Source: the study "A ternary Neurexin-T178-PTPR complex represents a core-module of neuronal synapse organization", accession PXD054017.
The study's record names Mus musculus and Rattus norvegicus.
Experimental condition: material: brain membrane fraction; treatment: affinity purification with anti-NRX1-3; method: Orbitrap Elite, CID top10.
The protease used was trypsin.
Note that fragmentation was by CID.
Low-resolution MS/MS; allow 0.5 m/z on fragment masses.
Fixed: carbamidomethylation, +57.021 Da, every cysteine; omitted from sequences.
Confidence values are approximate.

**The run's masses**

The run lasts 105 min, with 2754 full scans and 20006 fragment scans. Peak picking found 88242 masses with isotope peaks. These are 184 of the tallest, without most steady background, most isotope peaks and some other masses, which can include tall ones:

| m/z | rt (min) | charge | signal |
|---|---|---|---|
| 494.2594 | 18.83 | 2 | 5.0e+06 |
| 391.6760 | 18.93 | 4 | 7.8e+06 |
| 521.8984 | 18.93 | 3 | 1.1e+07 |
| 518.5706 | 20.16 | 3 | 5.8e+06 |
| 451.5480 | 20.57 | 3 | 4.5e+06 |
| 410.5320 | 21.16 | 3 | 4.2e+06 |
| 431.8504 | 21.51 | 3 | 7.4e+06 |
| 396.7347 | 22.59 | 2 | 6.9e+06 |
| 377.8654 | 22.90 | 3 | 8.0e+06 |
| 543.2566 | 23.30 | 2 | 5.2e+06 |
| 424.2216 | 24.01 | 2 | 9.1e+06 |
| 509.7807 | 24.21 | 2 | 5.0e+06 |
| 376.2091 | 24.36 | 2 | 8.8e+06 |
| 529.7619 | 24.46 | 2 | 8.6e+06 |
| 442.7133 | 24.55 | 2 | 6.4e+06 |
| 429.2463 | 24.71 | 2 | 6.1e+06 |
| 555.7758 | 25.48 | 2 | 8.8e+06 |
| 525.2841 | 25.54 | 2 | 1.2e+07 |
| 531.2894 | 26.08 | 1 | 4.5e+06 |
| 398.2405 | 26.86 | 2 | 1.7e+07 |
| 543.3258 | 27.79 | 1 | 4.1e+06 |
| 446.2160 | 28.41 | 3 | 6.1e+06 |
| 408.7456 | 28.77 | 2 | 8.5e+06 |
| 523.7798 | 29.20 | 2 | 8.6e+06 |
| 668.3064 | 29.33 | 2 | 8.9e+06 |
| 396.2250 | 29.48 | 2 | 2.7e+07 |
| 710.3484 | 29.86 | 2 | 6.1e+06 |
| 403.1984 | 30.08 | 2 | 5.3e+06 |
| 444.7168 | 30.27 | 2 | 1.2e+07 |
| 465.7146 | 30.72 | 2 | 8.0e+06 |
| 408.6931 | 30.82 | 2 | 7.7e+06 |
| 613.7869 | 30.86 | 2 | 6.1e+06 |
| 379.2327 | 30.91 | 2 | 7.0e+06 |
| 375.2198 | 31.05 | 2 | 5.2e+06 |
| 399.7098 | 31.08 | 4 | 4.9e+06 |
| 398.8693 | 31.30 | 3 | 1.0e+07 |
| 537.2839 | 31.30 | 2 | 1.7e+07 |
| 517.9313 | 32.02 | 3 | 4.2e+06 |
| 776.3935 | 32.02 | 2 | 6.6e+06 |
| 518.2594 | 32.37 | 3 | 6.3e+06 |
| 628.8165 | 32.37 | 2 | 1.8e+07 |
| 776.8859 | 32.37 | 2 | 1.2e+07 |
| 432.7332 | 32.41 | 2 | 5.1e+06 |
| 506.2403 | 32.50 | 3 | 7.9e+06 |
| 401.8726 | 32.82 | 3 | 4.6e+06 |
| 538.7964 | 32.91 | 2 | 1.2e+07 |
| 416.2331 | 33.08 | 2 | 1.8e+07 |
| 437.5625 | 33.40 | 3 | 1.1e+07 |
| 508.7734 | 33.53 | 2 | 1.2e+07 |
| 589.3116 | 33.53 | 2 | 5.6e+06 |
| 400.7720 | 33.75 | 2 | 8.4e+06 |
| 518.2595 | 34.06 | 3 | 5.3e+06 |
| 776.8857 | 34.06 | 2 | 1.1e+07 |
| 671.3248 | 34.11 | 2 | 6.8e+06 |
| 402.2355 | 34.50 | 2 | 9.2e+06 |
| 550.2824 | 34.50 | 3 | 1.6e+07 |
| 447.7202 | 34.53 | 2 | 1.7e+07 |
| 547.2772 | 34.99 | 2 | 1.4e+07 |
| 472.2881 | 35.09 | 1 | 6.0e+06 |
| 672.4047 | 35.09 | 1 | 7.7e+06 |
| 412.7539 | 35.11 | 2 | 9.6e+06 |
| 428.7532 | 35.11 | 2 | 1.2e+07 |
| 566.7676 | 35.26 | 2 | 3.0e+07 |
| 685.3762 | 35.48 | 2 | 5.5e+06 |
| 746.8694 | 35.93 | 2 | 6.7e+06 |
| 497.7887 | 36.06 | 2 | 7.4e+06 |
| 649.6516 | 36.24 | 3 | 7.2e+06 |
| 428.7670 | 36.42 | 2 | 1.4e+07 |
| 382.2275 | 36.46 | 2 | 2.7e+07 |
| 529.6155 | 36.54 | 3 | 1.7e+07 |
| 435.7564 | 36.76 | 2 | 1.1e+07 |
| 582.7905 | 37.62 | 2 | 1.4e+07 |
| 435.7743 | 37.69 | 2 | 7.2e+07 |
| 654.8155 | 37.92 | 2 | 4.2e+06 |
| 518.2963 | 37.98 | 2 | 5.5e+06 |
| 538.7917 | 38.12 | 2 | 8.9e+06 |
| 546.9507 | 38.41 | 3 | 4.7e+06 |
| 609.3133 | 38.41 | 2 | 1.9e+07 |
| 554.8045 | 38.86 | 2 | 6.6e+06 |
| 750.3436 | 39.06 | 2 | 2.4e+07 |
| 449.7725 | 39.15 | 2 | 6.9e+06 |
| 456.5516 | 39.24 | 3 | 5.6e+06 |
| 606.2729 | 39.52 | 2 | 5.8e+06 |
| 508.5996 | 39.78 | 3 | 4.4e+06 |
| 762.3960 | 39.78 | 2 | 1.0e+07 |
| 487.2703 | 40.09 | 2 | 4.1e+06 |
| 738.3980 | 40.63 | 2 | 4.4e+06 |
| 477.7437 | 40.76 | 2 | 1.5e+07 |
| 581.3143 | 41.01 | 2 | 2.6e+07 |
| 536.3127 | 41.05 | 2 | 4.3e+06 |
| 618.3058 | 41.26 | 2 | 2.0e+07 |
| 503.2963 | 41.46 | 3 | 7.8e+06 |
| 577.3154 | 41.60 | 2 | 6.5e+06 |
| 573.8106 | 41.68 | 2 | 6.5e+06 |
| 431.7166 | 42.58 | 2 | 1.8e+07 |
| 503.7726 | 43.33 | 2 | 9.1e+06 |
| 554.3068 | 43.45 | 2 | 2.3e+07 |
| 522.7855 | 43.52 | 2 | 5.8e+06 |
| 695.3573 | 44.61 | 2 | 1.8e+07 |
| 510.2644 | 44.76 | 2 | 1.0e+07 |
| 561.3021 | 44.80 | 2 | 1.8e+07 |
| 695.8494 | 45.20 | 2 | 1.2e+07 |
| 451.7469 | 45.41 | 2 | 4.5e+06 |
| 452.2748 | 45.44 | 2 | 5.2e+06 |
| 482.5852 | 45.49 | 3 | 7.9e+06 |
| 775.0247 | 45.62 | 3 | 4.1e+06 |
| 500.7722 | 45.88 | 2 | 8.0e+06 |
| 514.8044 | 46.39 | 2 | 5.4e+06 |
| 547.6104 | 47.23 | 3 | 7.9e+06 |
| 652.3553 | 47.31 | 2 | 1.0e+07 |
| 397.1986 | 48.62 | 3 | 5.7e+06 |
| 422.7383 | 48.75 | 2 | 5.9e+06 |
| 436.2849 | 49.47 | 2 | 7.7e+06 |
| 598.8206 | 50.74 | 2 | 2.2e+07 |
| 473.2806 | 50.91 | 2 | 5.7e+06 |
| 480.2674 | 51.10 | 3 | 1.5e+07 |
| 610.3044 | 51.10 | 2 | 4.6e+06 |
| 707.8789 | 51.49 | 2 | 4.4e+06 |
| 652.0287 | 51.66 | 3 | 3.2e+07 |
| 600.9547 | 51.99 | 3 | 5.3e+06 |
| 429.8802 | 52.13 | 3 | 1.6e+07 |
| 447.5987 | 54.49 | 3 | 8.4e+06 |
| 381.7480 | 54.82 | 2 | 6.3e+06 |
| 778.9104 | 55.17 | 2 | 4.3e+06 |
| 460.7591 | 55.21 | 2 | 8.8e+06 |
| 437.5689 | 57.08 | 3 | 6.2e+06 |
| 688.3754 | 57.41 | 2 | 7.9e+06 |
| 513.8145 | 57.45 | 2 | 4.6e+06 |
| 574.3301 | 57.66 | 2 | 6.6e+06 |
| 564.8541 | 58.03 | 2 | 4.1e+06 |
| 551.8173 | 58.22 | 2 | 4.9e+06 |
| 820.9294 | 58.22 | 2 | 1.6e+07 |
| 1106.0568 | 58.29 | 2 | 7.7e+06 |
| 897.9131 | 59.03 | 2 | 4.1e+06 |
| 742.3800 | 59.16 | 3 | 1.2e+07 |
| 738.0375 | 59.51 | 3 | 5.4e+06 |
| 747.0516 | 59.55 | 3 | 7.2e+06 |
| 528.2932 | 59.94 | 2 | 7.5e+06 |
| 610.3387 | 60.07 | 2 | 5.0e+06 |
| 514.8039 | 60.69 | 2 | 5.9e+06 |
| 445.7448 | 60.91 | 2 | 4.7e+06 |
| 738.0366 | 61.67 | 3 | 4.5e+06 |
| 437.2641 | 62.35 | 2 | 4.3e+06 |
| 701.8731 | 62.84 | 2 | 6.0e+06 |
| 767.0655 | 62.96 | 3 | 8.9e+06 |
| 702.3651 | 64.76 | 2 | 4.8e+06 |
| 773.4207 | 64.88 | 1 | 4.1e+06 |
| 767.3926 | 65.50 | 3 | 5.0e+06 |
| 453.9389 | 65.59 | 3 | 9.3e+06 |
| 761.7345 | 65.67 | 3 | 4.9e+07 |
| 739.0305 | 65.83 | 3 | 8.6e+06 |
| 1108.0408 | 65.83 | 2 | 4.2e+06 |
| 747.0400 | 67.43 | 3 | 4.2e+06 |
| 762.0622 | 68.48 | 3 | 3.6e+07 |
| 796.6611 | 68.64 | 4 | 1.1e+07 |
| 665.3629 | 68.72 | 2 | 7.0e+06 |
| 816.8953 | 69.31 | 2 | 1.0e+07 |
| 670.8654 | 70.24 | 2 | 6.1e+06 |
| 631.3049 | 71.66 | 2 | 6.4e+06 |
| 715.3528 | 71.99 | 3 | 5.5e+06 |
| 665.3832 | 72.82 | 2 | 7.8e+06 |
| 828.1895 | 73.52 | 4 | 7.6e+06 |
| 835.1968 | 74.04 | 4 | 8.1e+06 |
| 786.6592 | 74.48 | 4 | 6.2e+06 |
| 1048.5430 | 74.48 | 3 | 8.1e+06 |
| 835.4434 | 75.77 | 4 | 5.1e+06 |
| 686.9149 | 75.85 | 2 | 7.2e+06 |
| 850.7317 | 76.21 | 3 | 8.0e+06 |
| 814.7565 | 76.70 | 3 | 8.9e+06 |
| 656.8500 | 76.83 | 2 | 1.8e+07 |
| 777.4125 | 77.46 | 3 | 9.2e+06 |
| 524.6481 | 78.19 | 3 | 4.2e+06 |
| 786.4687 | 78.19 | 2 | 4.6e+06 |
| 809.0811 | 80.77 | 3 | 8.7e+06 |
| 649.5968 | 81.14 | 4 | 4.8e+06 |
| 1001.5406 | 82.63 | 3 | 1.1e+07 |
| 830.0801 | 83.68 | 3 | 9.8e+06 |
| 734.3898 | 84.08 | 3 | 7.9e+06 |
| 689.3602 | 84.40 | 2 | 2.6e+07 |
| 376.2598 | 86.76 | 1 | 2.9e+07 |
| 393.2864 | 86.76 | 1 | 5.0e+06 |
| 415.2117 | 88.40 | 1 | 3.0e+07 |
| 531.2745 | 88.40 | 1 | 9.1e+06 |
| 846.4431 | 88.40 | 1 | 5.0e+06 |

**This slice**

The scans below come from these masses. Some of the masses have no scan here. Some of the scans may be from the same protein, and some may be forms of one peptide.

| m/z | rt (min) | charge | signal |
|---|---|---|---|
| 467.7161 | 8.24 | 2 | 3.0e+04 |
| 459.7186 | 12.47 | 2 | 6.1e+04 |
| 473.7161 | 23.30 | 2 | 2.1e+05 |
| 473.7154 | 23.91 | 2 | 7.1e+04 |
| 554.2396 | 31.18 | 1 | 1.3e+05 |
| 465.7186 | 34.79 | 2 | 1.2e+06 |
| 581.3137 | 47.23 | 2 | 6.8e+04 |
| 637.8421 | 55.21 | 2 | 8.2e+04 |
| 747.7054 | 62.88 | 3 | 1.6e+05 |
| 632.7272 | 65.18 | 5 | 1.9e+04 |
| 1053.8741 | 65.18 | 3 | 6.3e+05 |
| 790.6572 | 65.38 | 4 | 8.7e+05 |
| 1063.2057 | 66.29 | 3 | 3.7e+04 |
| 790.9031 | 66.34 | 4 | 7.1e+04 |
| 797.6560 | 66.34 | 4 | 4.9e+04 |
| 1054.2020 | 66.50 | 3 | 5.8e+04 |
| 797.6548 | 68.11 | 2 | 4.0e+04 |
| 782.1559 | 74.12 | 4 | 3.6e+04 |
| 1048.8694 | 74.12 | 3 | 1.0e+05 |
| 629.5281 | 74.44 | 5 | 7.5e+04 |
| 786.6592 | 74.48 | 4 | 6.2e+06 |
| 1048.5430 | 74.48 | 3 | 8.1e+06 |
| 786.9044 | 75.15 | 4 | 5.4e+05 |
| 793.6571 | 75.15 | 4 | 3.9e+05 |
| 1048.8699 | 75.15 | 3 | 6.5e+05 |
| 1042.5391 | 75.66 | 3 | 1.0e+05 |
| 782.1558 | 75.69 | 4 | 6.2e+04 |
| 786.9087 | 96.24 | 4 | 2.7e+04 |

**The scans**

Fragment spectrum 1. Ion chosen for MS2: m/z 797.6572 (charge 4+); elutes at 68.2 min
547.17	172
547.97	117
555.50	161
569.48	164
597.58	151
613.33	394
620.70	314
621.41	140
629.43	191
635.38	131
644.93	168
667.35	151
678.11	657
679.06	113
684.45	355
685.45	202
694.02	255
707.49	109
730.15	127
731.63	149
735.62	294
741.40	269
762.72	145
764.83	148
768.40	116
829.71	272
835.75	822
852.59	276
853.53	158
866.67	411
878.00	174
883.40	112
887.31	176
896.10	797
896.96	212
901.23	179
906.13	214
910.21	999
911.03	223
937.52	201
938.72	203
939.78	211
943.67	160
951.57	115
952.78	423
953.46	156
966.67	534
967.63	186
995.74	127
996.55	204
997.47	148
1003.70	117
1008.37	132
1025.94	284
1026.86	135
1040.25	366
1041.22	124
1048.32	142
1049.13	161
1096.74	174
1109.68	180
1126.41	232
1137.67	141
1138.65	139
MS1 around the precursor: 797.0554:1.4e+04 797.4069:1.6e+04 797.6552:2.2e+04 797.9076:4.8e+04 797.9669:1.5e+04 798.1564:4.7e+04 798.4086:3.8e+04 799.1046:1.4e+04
Interpreted peaks:
y5 613.33
y6 +Q 741.40
y8 +PV 937.52
y11++ +NFR 678.11
y14++ +M[+15.9949]S[+27.9949]D 866.67
y15++ +S 910.21
y16++ +L 966.67
y17++ +F 1040.25
y18++ +I 1096.74
y21+++ +PSQ 835.75
b6 684.45
b9 +PSQ 996.55
b10 +I 1109.68
b19++ 1126.41
b6 isotope 685.45
b9 isotope 997.47
Possible identities:
#1 LLSQNQPSQIFLSM[+15.9949]S[+27.9949]DNFRPVQPLNNR - 0.50
#2 LLSQNQPSQIFLS[+27.9949]M[+15.9949]SDNFRPVQPLNNR - 0.35

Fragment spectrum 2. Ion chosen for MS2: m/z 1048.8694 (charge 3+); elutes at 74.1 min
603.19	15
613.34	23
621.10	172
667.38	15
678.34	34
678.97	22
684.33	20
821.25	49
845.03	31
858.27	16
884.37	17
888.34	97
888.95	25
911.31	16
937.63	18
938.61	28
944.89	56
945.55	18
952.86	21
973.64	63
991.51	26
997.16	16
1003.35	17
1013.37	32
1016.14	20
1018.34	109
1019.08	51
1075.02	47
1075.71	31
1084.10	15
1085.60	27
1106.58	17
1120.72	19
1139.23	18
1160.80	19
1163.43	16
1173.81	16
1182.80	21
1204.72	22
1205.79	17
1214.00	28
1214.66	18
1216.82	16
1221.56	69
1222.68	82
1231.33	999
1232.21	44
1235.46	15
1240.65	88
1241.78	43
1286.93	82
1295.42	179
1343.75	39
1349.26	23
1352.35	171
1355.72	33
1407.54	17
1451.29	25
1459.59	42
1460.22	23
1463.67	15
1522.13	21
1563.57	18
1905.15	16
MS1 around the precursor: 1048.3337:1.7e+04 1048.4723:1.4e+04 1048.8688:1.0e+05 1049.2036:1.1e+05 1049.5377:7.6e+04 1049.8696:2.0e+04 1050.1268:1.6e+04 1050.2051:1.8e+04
Interpreted peaks:
y5 613.34
y10 1240.65
y10++ 621.10
y11 +N[+0.9840] 1355.72
y11++ 678.34
y14++ +MSD 845.03
y15++ +S 888.34
y17++ +FL 1018.34
y18++ +I 1075.02
y20++ +SQ 1182.80
y21++ +P 1231.33
y21+++ 821.25
y22++ +Q 1295.42
y23++ +N 1352.35
y25++ +SQ 1459.59
y25+++ 973.64
b6 684.33
y10-H2O or y21-NH3++ 1222.68
y10 isotope 1241.78
Possible identities:
#1 LLSQNQPSQIFLSMSDN[+0.9840]FRPVQPLNNR - 0.95

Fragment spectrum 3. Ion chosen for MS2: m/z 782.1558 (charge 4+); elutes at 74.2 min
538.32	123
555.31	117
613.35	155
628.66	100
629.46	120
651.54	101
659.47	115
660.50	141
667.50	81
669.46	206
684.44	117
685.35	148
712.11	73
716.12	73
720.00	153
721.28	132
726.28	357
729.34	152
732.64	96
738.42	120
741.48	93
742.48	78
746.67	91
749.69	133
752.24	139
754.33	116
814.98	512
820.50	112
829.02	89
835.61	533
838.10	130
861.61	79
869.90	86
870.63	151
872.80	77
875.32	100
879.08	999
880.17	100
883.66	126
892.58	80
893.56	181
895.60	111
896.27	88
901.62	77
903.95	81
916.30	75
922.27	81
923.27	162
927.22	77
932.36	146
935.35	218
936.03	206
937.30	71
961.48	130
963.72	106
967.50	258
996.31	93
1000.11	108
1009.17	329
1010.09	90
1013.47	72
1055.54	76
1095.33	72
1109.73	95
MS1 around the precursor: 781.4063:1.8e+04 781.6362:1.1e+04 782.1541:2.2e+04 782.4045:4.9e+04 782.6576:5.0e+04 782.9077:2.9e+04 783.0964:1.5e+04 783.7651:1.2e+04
Interpreted peaks:
y5 613.35
y6 +Q 741.48
y12++ 726.28
y14++ +MS 835.61
y15++ +S 879.08
y17++ +FL 1009.17
y21+++ 814.98
b6 684.44
b10 1109.73
b15++ 838.10
b19++ 1095.33
Possible identities:
#1 LLSQNQPSQIFLSMSD[-18.0106]NFRPVQPLNNR - 0.25

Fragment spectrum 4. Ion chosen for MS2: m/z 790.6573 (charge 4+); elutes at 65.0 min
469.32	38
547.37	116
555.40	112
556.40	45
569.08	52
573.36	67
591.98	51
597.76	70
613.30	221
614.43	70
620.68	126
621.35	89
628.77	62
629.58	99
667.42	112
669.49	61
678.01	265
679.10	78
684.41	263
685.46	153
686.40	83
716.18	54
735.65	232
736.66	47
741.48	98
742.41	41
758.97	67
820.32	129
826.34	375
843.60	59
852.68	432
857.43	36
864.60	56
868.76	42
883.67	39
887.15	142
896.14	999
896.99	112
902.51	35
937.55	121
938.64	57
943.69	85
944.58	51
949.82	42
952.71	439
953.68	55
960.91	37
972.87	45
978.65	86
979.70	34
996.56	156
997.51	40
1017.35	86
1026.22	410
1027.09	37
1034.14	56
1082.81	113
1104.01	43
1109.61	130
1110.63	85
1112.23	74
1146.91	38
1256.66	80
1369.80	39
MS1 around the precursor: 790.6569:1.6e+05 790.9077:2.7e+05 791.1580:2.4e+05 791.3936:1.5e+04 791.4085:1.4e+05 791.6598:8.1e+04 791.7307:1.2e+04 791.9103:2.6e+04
Against scan 2, this peptide measures about 15.01 Da heavier. Shared peaks include that scan's b6, y5 and y11++. Shifted by that mass, divided by the ion's charge: that scan's y14++ to 852.68, y15++ to 896.14, y17++ to 1026.22, y18++ to 1082.81, y21+++ to 826.34.
Interpreted peaks:
y5 613.30
y6 +Q 741.48
y8 +PV 937.55
y8++ 469.32
y9++ +R 547.37
y11++ +NF 678.01
y12++ +D 735.65
y14++ +M[+15.9949]S 852.68
y15++ +S 896.14
y16++ +L 952.71
y17++ +F 1026.22
y18++ +I 1082.81
y21+++ +PSQ 826.34
b6 684.41
b9 +PSQ 996.56
b10 +I 1109.61
b10++ 555.40
b11 +F 1256.66
b12 +L 1369.80
b18++ 1034.14
b19++ +R 1112.23
y15-H2O++ 887.15
b6-NH3 667.42
y16-H2O++ or y24-H2O+++ 943.69
y25+++ or b9-H2O 978.65
y5 isotope 614.43
b6 isotope 685.46
y6 isotope 742.41
y8 isotope 938.64
b9 isotope 997.51
b10 isotope 1110.63
Possible identities:
#1 LLSQNQPSQIFLSM[+15.9949]SDNFRPVQPLNNR - 0.99

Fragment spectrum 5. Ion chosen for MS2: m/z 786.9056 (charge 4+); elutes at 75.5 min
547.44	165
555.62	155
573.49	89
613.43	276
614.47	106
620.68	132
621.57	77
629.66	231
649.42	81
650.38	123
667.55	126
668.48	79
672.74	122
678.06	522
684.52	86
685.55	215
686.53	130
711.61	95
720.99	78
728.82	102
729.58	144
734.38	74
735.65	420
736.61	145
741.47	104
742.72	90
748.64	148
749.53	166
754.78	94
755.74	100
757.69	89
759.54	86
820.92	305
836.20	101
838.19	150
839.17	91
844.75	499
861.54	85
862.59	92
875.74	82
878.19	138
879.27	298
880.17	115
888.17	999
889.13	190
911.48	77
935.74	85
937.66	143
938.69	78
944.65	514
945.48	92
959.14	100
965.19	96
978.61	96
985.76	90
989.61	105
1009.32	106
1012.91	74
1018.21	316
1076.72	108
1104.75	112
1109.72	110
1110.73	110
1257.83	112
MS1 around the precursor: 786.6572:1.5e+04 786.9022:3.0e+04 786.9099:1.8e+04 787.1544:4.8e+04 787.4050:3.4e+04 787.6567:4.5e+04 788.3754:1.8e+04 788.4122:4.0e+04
Interpreted peaks:
y5 613.43
y6 +Q 741.47
y8 +PV 937.66
y11++ +NFR 678.06
y12++ +D 735.65
y14++ +MS 844.75
y15++ +S 888.17
y17++ +FL 1018.21
y21+++ 820.92
b6 685.55
b11 1257.83
b13++ +LS 729.58
b19++ 1104.75
y9-NH3 1076.72
y16++ or y24+++ 944.65
y5 isotope 614.47
y8 isotope 938.69
Possible identities:
#1 LLSQN[+0.9840]QPSQIFLSMSDNFRPVQPLNNR - 0.35
#2 LLSQNQPSQIFLSMSDN[+0.9840]FRPVQPLNNR - 0.20
#3 LLSQNQ[+0.9840]PSQIFLSMSDNFRPVQPLNNR - 0.15
#4 LLSQ[+0.9840]NQPSQIFLSMSDNFRPVQPLNNR - 0.10

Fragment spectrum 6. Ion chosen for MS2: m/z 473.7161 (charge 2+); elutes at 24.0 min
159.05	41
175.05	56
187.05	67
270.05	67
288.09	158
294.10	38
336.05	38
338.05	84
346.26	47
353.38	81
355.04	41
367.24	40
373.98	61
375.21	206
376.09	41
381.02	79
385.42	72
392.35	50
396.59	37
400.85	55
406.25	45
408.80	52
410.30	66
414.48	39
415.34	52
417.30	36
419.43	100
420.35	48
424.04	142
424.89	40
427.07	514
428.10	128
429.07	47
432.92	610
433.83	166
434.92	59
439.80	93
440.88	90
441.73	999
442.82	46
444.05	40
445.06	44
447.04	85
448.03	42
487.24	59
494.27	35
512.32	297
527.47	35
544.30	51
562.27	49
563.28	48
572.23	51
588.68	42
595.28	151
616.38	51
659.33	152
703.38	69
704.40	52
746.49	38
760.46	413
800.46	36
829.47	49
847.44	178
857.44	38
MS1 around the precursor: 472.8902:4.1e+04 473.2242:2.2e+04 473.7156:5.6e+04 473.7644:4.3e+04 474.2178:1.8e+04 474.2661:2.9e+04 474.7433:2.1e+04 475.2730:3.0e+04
Interpreted peaks:
y1 +R 175.05
y3 +SL 375.21
y4 +H 512.32
y5 +M[+15.9949] 659.33
b2 +[+27.9949]-MQ 288.09
b4 +M[+15.9949]H 572.23
y4-H2O 494.27
b2-H2O 270.05
y3 isotope 376.09
Possible identities:
#1 [+27.9949]-MQM[+15.9949]HSLR - 0.30

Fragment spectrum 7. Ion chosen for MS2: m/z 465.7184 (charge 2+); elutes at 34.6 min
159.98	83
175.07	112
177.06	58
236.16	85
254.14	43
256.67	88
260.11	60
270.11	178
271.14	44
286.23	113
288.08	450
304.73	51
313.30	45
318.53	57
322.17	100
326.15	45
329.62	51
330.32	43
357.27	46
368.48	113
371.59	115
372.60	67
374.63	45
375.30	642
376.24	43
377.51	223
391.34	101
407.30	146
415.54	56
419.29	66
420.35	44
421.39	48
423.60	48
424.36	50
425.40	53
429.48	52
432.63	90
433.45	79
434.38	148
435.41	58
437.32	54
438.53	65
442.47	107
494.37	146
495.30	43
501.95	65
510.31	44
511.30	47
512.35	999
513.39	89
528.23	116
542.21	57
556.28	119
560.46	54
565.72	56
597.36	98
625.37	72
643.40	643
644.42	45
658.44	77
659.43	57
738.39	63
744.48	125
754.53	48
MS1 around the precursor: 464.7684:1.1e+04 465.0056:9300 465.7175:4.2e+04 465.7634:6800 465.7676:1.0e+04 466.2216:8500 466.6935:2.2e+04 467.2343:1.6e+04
Interpreted peaks:
y1 +R 175.07
y3 +SL 375.30
y4 +H 512.35
y4++ 256.67
y5 +M 643.40
b1 +[+27.9949]-M 159.98
b3 +QM 419.29
b4 +H 556.28
y3-H2O 357.27
y4-H2O 494.37
b6-H2O 738.39
a2 260.11
a3 391.34
a4 528.23
b2 or y2 288.08
y5++ or b5++ 322.17
y3 isotope 376.24
y4 isotope 513.39
y5 isotope 644.42
Possible identities:
#1 [+27.9949]-MQMHSLR - 0.90

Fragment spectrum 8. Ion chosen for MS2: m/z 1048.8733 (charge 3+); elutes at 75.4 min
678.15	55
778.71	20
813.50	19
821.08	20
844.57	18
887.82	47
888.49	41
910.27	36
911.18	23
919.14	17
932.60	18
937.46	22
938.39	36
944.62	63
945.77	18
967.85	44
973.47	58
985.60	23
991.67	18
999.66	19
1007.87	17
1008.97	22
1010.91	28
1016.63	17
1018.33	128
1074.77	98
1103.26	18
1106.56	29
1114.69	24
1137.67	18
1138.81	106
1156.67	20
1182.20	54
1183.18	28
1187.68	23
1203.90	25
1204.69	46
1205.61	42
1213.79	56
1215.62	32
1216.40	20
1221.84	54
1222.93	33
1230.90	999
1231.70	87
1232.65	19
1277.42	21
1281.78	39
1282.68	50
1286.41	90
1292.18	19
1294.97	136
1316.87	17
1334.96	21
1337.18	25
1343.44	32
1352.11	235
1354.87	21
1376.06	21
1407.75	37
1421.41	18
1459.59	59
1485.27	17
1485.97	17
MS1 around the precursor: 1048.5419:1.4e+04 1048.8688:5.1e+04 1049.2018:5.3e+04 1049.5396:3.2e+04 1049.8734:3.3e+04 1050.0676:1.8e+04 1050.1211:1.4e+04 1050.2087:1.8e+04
Interpreted peaks:
y8 937.46
y11 +NFR 1354.87
y17++ 1018.33
y18++ +I 1074.77
y19++ +Q 1138.81
y20++ +S 1182.20
y21++ +P 1230.90
y22++ +Q 1294.97
y23++ +N[+0.9840] 1352.11
Possible identities:
#1 LLSQN[+0.9840]QPSQIFLSMSDNFRPVQPLNNR - 0.40
#2 LLSQNQ[+0.9840]PSQIFLSMSDNFRPVQPLNNR - 0.25
#3 LLSQNQPSQIFLSMSDNFRPVQPLNNR at M+1 - 0.15
#4 LLSQNQPSQ[+0.9840]IFLSMSDNFRPVQPLNNR - 0.10

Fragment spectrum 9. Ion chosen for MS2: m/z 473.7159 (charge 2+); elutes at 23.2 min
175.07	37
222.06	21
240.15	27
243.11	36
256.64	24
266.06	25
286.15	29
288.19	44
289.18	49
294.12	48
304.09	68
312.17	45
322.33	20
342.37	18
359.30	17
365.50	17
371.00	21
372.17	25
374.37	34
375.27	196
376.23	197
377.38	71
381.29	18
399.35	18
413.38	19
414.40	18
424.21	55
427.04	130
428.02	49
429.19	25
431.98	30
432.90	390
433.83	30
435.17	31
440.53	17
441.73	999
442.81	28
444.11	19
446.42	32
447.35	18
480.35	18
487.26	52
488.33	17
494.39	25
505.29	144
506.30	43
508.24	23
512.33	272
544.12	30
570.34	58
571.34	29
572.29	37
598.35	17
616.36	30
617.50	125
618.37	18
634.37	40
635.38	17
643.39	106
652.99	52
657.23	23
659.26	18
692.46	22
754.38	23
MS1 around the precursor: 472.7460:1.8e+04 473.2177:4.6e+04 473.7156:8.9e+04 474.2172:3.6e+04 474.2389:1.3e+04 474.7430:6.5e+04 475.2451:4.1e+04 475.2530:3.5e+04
Against scan 7, the neutral mass is about 16.00 Da heavier. Recurring here: that scan's y1, y3, y4 and y5. Shifted by that mass: that scan's b3 to 435.17, b4 to 572.29.
Interpreted peaks:
y1 +R 175.07
y2 +L 288.19
y3 +S 375.27
y4 +H 512.33
y5 +M 643.39
b2 +[+27.9949]-M[+15.9949]Q 304.09
b3 +M 435.17
b4 +H 572.29
b5 +S 659.26
y4-H2O 494.39
b2-H2O 286.15
Possible identities:
#1 [+27.9949]-M[+15.9949]QMHSLR - 0.90

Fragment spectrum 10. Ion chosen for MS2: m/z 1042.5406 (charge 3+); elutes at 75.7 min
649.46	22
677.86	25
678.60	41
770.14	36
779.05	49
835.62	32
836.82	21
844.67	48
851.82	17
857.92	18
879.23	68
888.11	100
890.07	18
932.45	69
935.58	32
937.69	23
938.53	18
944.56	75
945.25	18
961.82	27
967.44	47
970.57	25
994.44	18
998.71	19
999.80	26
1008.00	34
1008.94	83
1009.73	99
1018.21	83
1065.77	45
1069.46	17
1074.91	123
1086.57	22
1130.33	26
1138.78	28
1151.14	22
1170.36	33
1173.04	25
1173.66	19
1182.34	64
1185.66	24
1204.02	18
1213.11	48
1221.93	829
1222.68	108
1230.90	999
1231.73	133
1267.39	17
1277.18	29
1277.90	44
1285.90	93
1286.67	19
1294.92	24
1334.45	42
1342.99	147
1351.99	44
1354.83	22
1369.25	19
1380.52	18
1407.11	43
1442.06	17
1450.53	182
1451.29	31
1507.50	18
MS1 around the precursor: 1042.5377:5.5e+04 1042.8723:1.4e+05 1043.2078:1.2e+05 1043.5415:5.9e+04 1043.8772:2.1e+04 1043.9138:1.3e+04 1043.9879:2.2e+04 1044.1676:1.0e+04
Interpreted peaks: nothing assigned
Possible identities: unidentified

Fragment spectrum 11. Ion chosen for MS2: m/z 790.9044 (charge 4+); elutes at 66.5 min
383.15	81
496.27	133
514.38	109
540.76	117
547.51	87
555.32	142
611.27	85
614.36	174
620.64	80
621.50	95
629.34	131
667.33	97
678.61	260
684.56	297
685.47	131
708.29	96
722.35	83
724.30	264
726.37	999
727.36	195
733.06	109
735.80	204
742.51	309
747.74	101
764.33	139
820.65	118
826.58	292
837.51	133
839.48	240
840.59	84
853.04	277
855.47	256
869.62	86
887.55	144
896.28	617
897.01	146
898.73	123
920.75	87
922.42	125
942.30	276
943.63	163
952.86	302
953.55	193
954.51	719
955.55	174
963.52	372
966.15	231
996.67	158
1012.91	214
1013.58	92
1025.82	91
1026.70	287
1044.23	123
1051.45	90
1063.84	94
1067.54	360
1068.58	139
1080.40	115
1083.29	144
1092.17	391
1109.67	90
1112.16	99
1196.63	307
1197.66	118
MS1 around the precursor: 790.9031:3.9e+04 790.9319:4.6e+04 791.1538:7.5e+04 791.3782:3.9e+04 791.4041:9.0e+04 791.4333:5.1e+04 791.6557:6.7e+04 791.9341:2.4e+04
Relative to scan 4, the neutral mass is about 0.99 Da heavier. Recurring here: scan 4's b9, b10, b19++, y14++, y15++, y16++, y17++ and y18++.
Interpreted peaks:
y5 614.36
y6 +Q 742.51
y14++ 853.04
y15++ +S 896.28
y16++ +L 952.86
y17++ +F 1026.70
y18++ +I 1083.29
b6 684.56
b9 +PSQ 996.67
b10 +I 1109.67
b19++ 1112.16
b6 isotope 685.47
Possible identities:
#1 LLSQNQPSQIFLSM[+15.9949]SDNFRPVQPLNN[+0.9840]R - 0.55
#2 LLSQNQPSQIFLSM[+15.9949]SDNFRPVQPLN[+0.9840]NR - 0.40

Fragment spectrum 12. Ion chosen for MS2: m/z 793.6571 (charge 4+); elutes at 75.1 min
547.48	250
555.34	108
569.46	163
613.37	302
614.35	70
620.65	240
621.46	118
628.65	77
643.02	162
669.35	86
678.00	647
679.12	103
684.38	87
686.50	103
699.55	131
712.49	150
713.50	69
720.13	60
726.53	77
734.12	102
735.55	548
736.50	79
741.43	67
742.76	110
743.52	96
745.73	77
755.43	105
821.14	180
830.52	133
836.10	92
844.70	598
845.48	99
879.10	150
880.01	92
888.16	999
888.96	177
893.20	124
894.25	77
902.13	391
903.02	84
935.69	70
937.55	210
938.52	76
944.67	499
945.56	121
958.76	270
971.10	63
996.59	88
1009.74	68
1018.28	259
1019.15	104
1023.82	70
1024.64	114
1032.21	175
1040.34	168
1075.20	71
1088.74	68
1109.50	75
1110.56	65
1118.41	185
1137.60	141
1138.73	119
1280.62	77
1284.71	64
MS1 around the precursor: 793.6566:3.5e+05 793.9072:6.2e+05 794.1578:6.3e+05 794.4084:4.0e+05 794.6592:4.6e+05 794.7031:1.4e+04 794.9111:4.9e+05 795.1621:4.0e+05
Interpreted peaks:
y5 613.37
y6 +Q 741.43
y8 +PV 937.55
y9++ +R 547.48
y11++ +NF 678.00
y12++ +D 735.55
y14++ +MS 844.70
y15++ +S 888.16
y16++ +L 944.67
y17++ +F 1018.28
b6 712.49
b9 +PSQ 1024.64
b10 +I 1137.60
b11 +F 1284.71
b18++ 1040.34
b19++ +R 1118.41
y16-H2O++ 935.69
b13-H2O++ 734.12
y5 isotope 614.35
b6 isotope 713.50
y8 isotope 938.52
Possible identities:
#1 [+27.9949]-LLSQNQPSQIFLSMSDNFRPVQPLNNR - 0.40
#2 LLS[+27.9949]QNQPSQIFLSMSDNFRPVQPLNNR - 0.20
#3 LLSQNQPS[+27.9949]QIFLSMSDNFRPVQPLNNR - 0.20

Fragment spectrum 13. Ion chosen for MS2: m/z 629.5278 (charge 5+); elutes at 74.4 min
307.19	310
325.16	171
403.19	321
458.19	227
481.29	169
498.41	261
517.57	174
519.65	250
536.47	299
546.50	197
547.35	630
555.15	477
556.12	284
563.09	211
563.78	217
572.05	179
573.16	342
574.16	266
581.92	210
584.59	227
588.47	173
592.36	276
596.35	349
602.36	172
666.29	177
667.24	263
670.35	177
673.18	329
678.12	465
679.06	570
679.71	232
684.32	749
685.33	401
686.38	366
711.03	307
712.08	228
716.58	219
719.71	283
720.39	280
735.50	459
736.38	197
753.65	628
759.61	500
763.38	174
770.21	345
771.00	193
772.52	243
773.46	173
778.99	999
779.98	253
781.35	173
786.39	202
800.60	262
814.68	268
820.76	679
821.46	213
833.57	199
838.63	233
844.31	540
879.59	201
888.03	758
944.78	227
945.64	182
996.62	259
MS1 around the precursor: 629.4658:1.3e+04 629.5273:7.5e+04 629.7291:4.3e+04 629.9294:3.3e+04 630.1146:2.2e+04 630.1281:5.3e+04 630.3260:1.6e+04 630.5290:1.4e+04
Compared with scan 2, this peptide measures about 0.98 Da lighter. Shared peaks include that scan's b6, y11++, y15++ and y21+++.
Interpreted peaks:
y3 +NNR 403.19
y9++ 547.35
y11++ +NF 678.12
y12++ +D 735.50
y13++ +S 778.99
y14++ +M 844.31
y15++ +S 888.03
y16++ +L 944.78
y17+++ +F 679.06
y19+++ +QI 759.61
y21+++ +PS 820.76
b6 684.32
b7 +P 781.35
b9 +SQ 996.62
b6-H2O 666.29
b7-H2O 763.38
b6 isotope 685.33
Possible identities:
#1 LLSQNQPSQIFLSMSDNFRPVQPLNNR - 0.99

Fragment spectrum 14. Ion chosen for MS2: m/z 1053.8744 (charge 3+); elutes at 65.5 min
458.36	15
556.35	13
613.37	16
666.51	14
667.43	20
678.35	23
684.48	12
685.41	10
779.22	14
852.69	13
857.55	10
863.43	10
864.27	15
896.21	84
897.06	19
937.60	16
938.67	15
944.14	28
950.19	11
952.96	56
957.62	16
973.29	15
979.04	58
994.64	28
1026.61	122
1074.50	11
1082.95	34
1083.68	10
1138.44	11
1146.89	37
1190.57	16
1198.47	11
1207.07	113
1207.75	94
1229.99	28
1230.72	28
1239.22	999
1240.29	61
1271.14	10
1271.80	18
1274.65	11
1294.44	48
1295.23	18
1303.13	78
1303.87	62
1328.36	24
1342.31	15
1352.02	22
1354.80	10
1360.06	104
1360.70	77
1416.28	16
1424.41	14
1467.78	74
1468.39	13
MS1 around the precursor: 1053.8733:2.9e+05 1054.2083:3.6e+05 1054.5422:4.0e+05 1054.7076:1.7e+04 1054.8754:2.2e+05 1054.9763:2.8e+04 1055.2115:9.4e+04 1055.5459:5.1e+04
The same neutral mass as scan 4, at another charge and at about the same time. Recurring here: that scan's y15++, y16++ and y18++.
Interpreted peaks:
y15++ 896.21
y16++ +L 952.96
y18++ +IF 1082.95
y19++ +Q 1146.89
y22++ +QPS 1303.13
y23++ +N 1360.06
b6-NH3 667.43
Possible identities:
#1 LLSQNQPSQIFLSM[+15.9949]SDNFRPVQPLNNR - 0.99

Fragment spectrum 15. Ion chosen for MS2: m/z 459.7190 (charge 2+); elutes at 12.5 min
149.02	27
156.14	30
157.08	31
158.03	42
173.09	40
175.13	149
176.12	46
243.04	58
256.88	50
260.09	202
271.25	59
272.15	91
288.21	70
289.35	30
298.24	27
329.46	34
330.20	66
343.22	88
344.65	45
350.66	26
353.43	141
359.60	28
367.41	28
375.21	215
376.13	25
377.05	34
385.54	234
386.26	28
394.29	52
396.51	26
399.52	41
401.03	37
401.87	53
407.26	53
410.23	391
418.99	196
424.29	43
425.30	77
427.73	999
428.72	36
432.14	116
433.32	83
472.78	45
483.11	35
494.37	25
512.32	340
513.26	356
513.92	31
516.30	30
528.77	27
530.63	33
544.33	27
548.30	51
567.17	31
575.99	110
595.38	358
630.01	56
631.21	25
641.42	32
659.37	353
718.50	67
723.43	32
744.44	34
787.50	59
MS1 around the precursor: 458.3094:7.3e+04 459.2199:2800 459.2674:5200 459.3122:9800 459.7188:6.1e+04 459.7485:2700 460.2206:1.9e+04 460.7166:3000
Against scan 9, the neutral mass is about 27.99 Da lighter. Recurring here: that scan's y1, y2, y3 and y4. Moved by the same mass: scan 9's b3 to 407.26, b4 to 544.33.
Interpreted peaks:
y1 +R 175.13
y2 +L 288.21
y3 +S 375.21
y4 +H 512.32
y5 +M[+15.9949] 659.37
b2 +MQ 260.09
b3 +M[+15.9949] 407.26
b4 +H 544.33
b6 +SL 744.44
y1-H2O 157.08
y4-H2O 494.37
y5-H2O 641.42
b2-NH3 243.04
y3 isotope 376.13
Possible identities:
#1 MQM[+15.9949]HSLR - 0.99

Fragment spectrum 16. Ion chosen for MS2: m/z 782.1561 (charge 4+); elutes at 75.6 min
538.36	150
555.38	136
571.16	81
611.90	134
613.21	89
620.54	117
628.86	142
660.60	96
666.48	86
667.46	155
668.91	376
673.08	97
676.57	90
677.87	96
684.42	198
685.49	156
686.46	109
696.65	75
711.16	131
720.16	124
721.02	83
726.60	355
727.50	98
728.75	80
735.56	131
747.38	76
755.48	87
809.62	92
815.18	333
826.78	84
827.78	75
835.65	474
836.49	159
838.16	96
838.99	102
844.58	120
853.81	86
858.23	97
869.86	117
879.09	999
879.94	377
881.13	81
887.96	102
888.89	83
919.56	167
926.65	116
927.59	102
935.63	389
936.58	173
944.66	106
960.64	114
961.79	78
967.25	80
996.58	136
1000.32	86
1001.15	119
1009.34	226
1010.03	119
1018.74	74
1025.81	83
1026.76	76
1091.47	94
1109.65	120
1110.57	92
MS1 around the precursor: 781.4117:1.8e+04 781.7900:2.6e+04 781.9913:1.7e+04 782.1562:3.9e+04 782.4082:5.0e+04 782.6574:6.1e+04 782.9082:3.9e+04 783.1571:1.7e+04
Interpreted peaks: nothing assigned
Possible identities: no reliable match

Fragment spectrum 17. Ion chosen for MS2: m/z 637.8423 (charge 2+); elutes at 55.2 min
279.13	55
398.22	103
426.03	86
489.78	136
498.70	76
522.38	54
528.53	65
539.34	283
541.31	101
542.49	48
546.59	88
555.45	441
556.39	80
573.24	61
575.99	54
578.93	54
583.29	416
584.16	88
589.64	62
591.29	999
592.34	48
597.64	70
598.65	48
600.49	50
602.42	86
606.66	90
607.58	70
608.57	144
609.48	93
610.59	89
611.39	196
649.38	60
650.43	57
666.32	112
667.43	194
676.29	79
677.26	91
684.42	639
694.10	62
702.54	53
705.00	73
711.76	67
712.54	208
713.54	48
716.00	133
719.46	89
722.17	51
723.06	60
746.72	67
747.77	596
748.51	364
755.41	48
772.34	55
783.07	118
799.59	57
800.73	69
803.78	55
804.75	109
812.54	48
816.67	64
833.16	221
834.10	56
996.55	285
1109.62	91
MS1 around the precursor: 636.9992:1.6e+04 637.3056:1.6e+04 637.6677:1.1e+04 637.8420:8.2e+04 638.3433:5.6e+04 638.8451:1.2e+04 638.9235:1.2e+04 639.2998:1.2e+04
Relative to scan 4, the neutral mass is about 1884.93 Da lighter. The peaks in common include scan 4's b6, b9 and b10.
Interpreted peaks:
y2 +IF 279.13
y5 +PSQ 591.29
y6 +Q 719.46
b6 684.42
b9 +PSQ 996.55
b10 +I 1109.62
y5-H2O 573.24
b5-NH3 539.34
b6-H2O 666.32
b6-NH3 667.43
y5 isotope 592.34
Possible identities:
#1 LLSQNQPSQIF - 0.99

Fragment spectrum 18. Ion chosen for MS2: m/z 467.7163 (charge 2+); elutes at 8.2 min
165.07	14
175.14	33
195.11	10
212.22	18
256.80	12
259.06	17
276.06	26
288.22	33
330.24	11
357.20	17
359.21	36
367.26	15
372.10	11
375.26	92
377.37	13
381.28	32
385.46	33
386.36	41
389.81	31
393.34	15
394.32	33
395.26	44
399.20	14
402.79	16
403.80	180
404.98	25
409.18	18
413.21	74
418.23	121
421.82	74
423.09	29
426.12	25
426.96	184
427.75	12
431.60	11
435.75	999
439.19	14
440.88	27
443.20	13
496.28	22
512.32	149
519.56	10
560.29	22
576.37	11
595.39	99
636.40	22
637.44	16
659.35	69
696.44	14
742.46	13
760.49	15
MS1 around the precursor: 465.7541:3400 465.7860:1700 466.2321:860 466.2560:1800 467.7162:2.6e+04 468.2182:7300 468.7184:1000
Relative to scan 15, this peptide measures about 15.99 Da heavier. Recurring here: scan 15's y1, y2, y3, y4 and y5. Moved by the same mass: scan 15's b2 to 276.06, b3 to 423.09, b4 to 560.29.
Interpreted peaks:
y1 +R 175.14
y2 +L 288.22
y3 +S 375.26
y4 +H 512.32
y5 +M[+15.9949] 659.35
y6++ +Q 394.32
b2 +M[+15.9949]Q 276.06
b3 +M[+15.9949] 423.09
b4 +H 560.29
a3 395.26
Possible identities:
#1 M[+15.9949]QM[+15.9949]HSLR - 0.99

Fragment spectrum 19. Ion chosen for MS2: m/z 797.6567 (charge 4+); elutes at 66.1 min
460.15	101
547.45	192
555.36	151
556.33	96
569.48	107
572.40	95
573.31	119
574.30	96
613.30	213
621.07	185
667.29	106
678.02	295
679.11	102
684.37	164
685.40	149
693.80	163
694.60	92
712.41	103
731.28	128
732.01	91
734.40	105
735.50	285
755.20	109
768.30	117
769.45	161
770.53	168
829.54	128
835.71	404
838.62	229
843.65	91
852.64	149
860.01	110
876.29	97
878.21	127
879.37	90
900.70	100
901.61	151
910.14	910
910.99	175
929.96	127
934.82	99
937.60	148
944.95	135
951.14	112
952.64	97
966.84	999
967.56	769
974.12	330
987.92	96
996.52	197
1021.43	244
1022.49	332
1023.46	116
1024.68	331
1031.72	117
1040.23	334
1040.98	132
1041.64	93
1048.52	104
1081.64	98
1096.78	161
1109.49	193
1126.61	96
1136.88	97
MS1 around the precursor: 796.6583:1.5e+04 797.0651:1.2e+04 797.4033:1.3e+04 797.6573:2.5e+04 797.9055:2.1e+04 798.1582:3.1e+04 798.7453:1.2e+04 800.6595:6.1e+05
Against scan 14, this peptide measures about 28.00 Da heavier. Moved by the same mass, divided by the ion's charge: that scan's y15++ to 910.14, y16++ to 966.84, y18++ to 1096.78.
Interpreted peaks:
y5 613.30
y8 +PVQ 937.60
y14++ 852.64
y15++ +S[+27.9949] 910.14
y16++ +L 966.84
y17++ +F 1040.23
y18++ +I 1096.78
y21+++ +PSQ 835.71
b6 684.37
b9 +PSQ 996.52
b10 +I 1109.49
b15++ 860.01
b6-NH3 667.29
Possible identities:
#1 LLSQNQPSQIFLS[+27.9949]M[+15.9949]SDNFRPVQPLNNR - 0.70
#2 LLSQNQPSQIFLSM[+15.9949]S[+27.9949]DNFRPVQPLNNR - 0.20

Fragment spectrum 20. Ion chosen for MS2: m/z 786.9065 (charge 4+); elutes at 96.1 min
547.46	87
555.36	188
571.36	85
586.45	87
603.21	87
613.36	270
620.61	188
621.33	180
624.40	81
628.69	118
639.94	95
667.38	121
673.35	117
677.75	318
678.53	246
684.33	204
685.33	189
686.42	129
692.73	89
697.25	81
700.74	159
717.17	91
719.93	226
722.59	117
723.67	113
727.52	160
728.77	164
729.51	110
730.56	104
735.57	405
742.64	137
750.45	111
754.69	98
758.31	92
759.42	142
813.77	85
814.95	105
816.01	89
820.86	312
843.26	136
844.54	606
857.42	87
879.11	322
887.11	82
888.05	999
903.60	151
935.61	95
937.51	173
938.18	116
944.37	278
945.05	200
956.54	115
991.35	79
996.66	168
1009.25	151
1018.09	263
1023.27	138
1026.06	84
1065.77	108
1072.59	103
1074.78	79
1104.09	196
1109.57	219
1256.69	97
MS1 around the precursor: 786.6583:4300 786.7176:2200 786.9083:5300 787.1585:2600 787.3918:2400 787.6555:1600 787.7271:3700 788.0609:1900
Interpreted peaks:
y5 613.36
y8 +PVQ 937.51
y9++ +R 547.46
y11++ +NF 677.75
y12++ +D 735.57
y14++ +MS 844.54
y15++ +S 888.05
y17++ +FL 1018.09
y18++ +I 1074.78
y21+++ +PSQ 820.86
b6 684.33
b10 1109.57
b11 +F 1256.69
b18++ 1026.06
b19++ +R 1104.09
y15-H2O++ 879.11
b6-NH3 667.38
Possible identities:
#1 LLSQNQPSQIFLSMSDNFRPVQPLNNR at M+1 - 0.85

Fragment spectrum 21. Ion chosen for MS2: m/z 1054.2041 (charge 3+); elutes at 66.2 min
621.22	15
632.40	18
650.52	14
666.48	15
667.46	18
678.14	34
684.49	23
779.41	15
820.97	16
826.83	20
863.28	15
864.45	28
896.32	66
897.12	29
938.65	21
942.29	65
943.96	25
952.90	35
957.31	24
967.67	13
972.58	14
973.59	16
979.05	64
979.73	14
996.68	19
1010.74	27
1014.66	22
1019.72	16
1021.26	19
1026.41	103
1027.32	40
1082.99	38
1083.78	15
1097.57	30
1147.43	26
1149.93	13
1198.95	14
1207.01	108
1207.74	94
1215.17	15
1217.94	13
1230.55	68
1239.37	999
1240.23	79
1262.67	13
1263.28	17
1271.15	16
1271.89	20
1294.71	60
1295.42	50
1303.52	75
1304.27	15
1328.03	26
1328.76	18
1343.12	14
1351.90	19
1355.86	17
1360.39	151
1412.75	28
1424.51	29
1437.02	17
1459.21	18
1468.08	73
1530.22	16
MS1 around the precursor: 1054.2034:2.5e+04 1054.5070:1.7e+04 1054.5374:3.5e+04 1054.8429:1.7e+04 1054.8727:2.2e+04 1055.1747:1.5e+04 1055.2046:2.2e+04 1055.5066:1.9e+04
Interpreted peaks:
y8 938.65
y15++ 896.32
y16++ +L 952.90
y17++ +F 1026.41
y18++ +I 1082.99
y21++ +PSQ 1239.37
y23++ +NQ 1360.39
y24++ +Q 1424.51
y25+++ +S 979.05
b6 684.49
Possible identities:
#1 LLSQNQPSQIFLSM[+15.9949]SDNFRPVQPLN[+0.9840]NR - 0.45
#2 LLSQNQPSQIFLSM[+15.9949]SDNFRPVQPLNN[+0.9840]R - 0.30
#3 LLSQNQPSQIFLSM[+15.9949]SDNFRPVQ[+0.9840]PLNNR - 0.15
#4 LLSQNQPSQIFLSM[+15.9949]SDN[+0.9840]FRPVQPLNNR - 0.05

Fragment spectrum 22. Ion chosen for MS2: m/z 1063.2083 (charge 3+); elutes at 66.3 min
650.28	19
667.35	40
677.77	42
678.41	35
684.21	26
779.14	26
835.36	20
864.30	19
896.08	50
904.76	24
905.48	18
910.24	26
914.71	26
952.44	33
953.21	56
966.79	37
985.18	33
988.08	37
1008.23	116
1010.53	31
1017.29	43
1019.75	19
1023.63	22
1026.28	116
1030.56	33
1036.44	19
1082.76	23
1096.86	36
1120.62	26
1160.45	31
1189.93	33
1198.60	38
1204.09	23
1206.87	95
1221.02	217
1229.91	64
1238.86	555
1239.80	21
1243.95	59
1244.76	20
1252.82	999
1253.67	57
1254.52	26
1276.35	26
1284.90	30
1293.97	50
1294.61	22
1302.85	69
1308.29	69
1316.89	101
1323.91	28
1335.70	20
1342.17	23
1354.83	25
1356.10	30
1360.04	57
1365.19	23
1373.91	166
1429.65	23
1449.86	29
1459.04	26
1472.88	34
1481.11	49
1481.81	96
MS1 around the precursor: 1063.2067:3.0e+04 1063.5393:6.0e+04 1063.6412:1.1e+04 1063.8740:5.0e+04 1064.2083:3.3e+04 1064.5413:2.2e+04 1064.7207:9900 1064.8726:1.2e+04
Interpreted peaks: nothing assigned
Possible identities: none found

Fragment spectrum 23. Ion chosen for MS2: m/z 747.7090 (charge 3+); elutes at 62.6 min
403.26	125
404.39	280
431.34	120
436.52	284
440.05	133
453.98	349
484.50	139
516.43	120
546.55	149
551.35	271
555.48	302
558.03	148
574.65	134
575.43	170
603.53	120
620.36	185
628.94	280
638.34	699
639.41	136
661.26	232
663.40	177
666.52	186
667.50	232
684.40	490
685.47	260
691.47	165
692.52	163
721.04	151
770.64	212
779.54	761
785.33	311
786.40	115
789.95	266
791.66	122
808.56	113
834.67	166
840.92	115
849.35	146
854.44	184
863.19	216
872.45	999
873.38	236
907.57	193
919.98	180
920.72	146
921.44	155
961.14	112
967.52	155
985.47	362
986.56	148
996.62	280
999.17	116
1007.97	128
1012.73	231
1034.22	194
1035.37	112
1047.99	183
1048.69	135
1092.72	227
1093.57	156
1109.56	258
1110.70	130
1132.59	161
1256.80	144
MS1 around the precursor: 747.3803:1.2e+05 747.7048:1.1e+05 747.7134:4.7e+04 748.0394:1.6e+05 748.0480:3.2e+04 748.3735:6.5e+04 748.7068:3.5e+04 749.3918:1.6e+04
Against scan 4, this peptide measures about 918.49 Da lighter. The peaks in common include scan 4's b6, b9, b10, b10++, b11 and b18++.
Interpreted peaks:
y4 551.35
y5 +S 638.34
y6 +M[+15.9949] 785.33
y7 +S 872.45
y8 +L 985.47
y9 +F 1132.59
y13++ 779.54
y17++ 1007.97
b6 684.40
b9 +PSQ 996.62
b10 +I 1109.56
b10++ 555.48
b11 +F 1256.80
b11++ 628.94
b18++ 1034.22
y7-H2O 854.44
y8-H2O 967.52
y5 isotope 639.41
y6 isotope 786.40
y7 isotope 873.38
y8 isotope 986.56
b10 isotope 1110.70
Possible identities:
#1 LLSQNQPSQIFLSM[+15.9949]SDNFR - 0.99

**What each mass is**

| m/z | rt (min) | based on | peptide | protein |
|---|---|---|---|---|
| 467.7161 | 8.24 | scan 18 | M[+15.9949]QM[+15.9949]HSLR | Ca10 |
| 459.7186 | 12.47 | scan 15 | MQM[+15.9949]HSLR | Ca10 |
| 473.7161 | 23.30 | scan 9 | [+27.9949]-M[+15.9949]QMHSLR | Ca10 |
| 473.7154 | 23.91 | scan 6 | [+27.9949]-MQM[+15.9949]HSLR (only a guess) | Ca10, if the peptide is right |
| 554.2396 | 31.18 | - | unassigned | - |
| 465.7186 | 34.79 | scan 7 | [+27.9949]-MQMHSLR | Ca10 |
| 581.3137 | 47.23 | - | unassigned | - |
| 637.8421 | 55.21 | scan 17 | LLSQNQPSQIF | Ca10 |
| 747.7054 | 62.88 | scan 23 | LLSQNQPSQIFLSM[+15.9949]SDNFR | Ca10 |
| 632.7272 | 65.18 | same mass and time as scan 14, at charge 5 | LLSQNQPSQIFLSM[+15.9949]SDNFRPVQPLNNR | Ca10 |
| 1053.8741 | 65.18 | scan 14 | LLSQNQPSQIFLSM[+15.9949]SDNFRPVQPLNNR | Ca10 |
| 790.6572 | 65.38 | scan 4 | LLSQNQPSQIFLSM[+15.9949]SDNFRPVQPLNNR | Ca10 |
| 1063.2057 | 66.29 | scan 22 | unassigned | - |
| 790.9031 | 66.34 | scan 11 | LLSQNQPSQIFLSM[+15.9949]SDNFRPVQPLNN[+0.9840]R (site uncertain) | Ca10 |
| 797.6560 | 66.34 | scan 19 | LLSQNQPSQIFLS[+27.9949]M[+15.9949]SDNFRPVQPLNNR (site uncertain) | Ca10 |
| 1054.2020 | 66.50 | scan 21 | LLSQNQPSQIFLSM[+15.9949]SDNFRPVQPLN[+0.9840]NR (site uncertain) | Ca10 |
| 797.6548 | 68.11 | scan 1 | LLSQNQPSQIFLSM[+15.9949]S[+27.9949]DNFRPVQPLNNR (site uncertain) | Ca10 |
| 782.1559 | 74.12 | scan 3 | LLSQNQPSQIFLSMSD[-18.0106]NFRPVQPLNNR (only a guess) | Ca10, if the peptide is right |
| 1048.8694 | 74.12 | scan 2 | LLSQNQPSQIFLSMSDN[+0.9840]FRPVQPLNNR | Ca10 |
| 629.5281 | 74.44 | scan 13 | LLSQNQPSQIFLSMSDNFRPVQPLNNR | Ca10 |
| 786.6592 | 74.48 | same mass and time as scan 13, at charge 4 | LLSQNQPSQIFLSMSDNFRPVQPLNNR | Ca10 |
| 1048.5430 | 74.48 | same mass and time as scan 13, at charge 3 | LLSQNQPSQIFLSMSDNFRPVQPLNNR | Ca10 |
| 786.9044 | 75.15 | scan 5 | LLSQN[+0.9840]QPSQIFLSMSDNFRPVQPLNNR (site uncertain) | Ca10 |
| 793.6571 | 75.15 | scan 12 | [+27.9949]-LLSQNQPSQIFLSMSDNFRPVQPLNNR (only a guess) | Ca10, if the peptide is right |
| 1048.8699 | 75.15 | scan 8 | LLSQN[+0.9840]QPSQIFLSMSDNFRPVQPLNNR (modification uncertain) | Ca10 |
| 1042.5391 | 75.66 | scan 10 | unassigned | - |
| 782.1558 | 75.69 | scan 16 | unassigned | - |
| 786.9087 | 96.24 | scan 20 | LLSQNQPSQIFLSMSDNFRPVQPLNNR at M+1 | Ca10 |

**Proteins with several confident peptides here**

- Scans 1, 2, 4, 5, 7, 8, 9, 11, 13, 14, 15, 17, 18, 19, 20, 21 and 23: 4 peptides of Carbonic anhydrase-related protein 10 (Ca10, P61215). These scans cover residues 262-295 of its 328 residues. Scans 3, 6 and 12 may belong here too.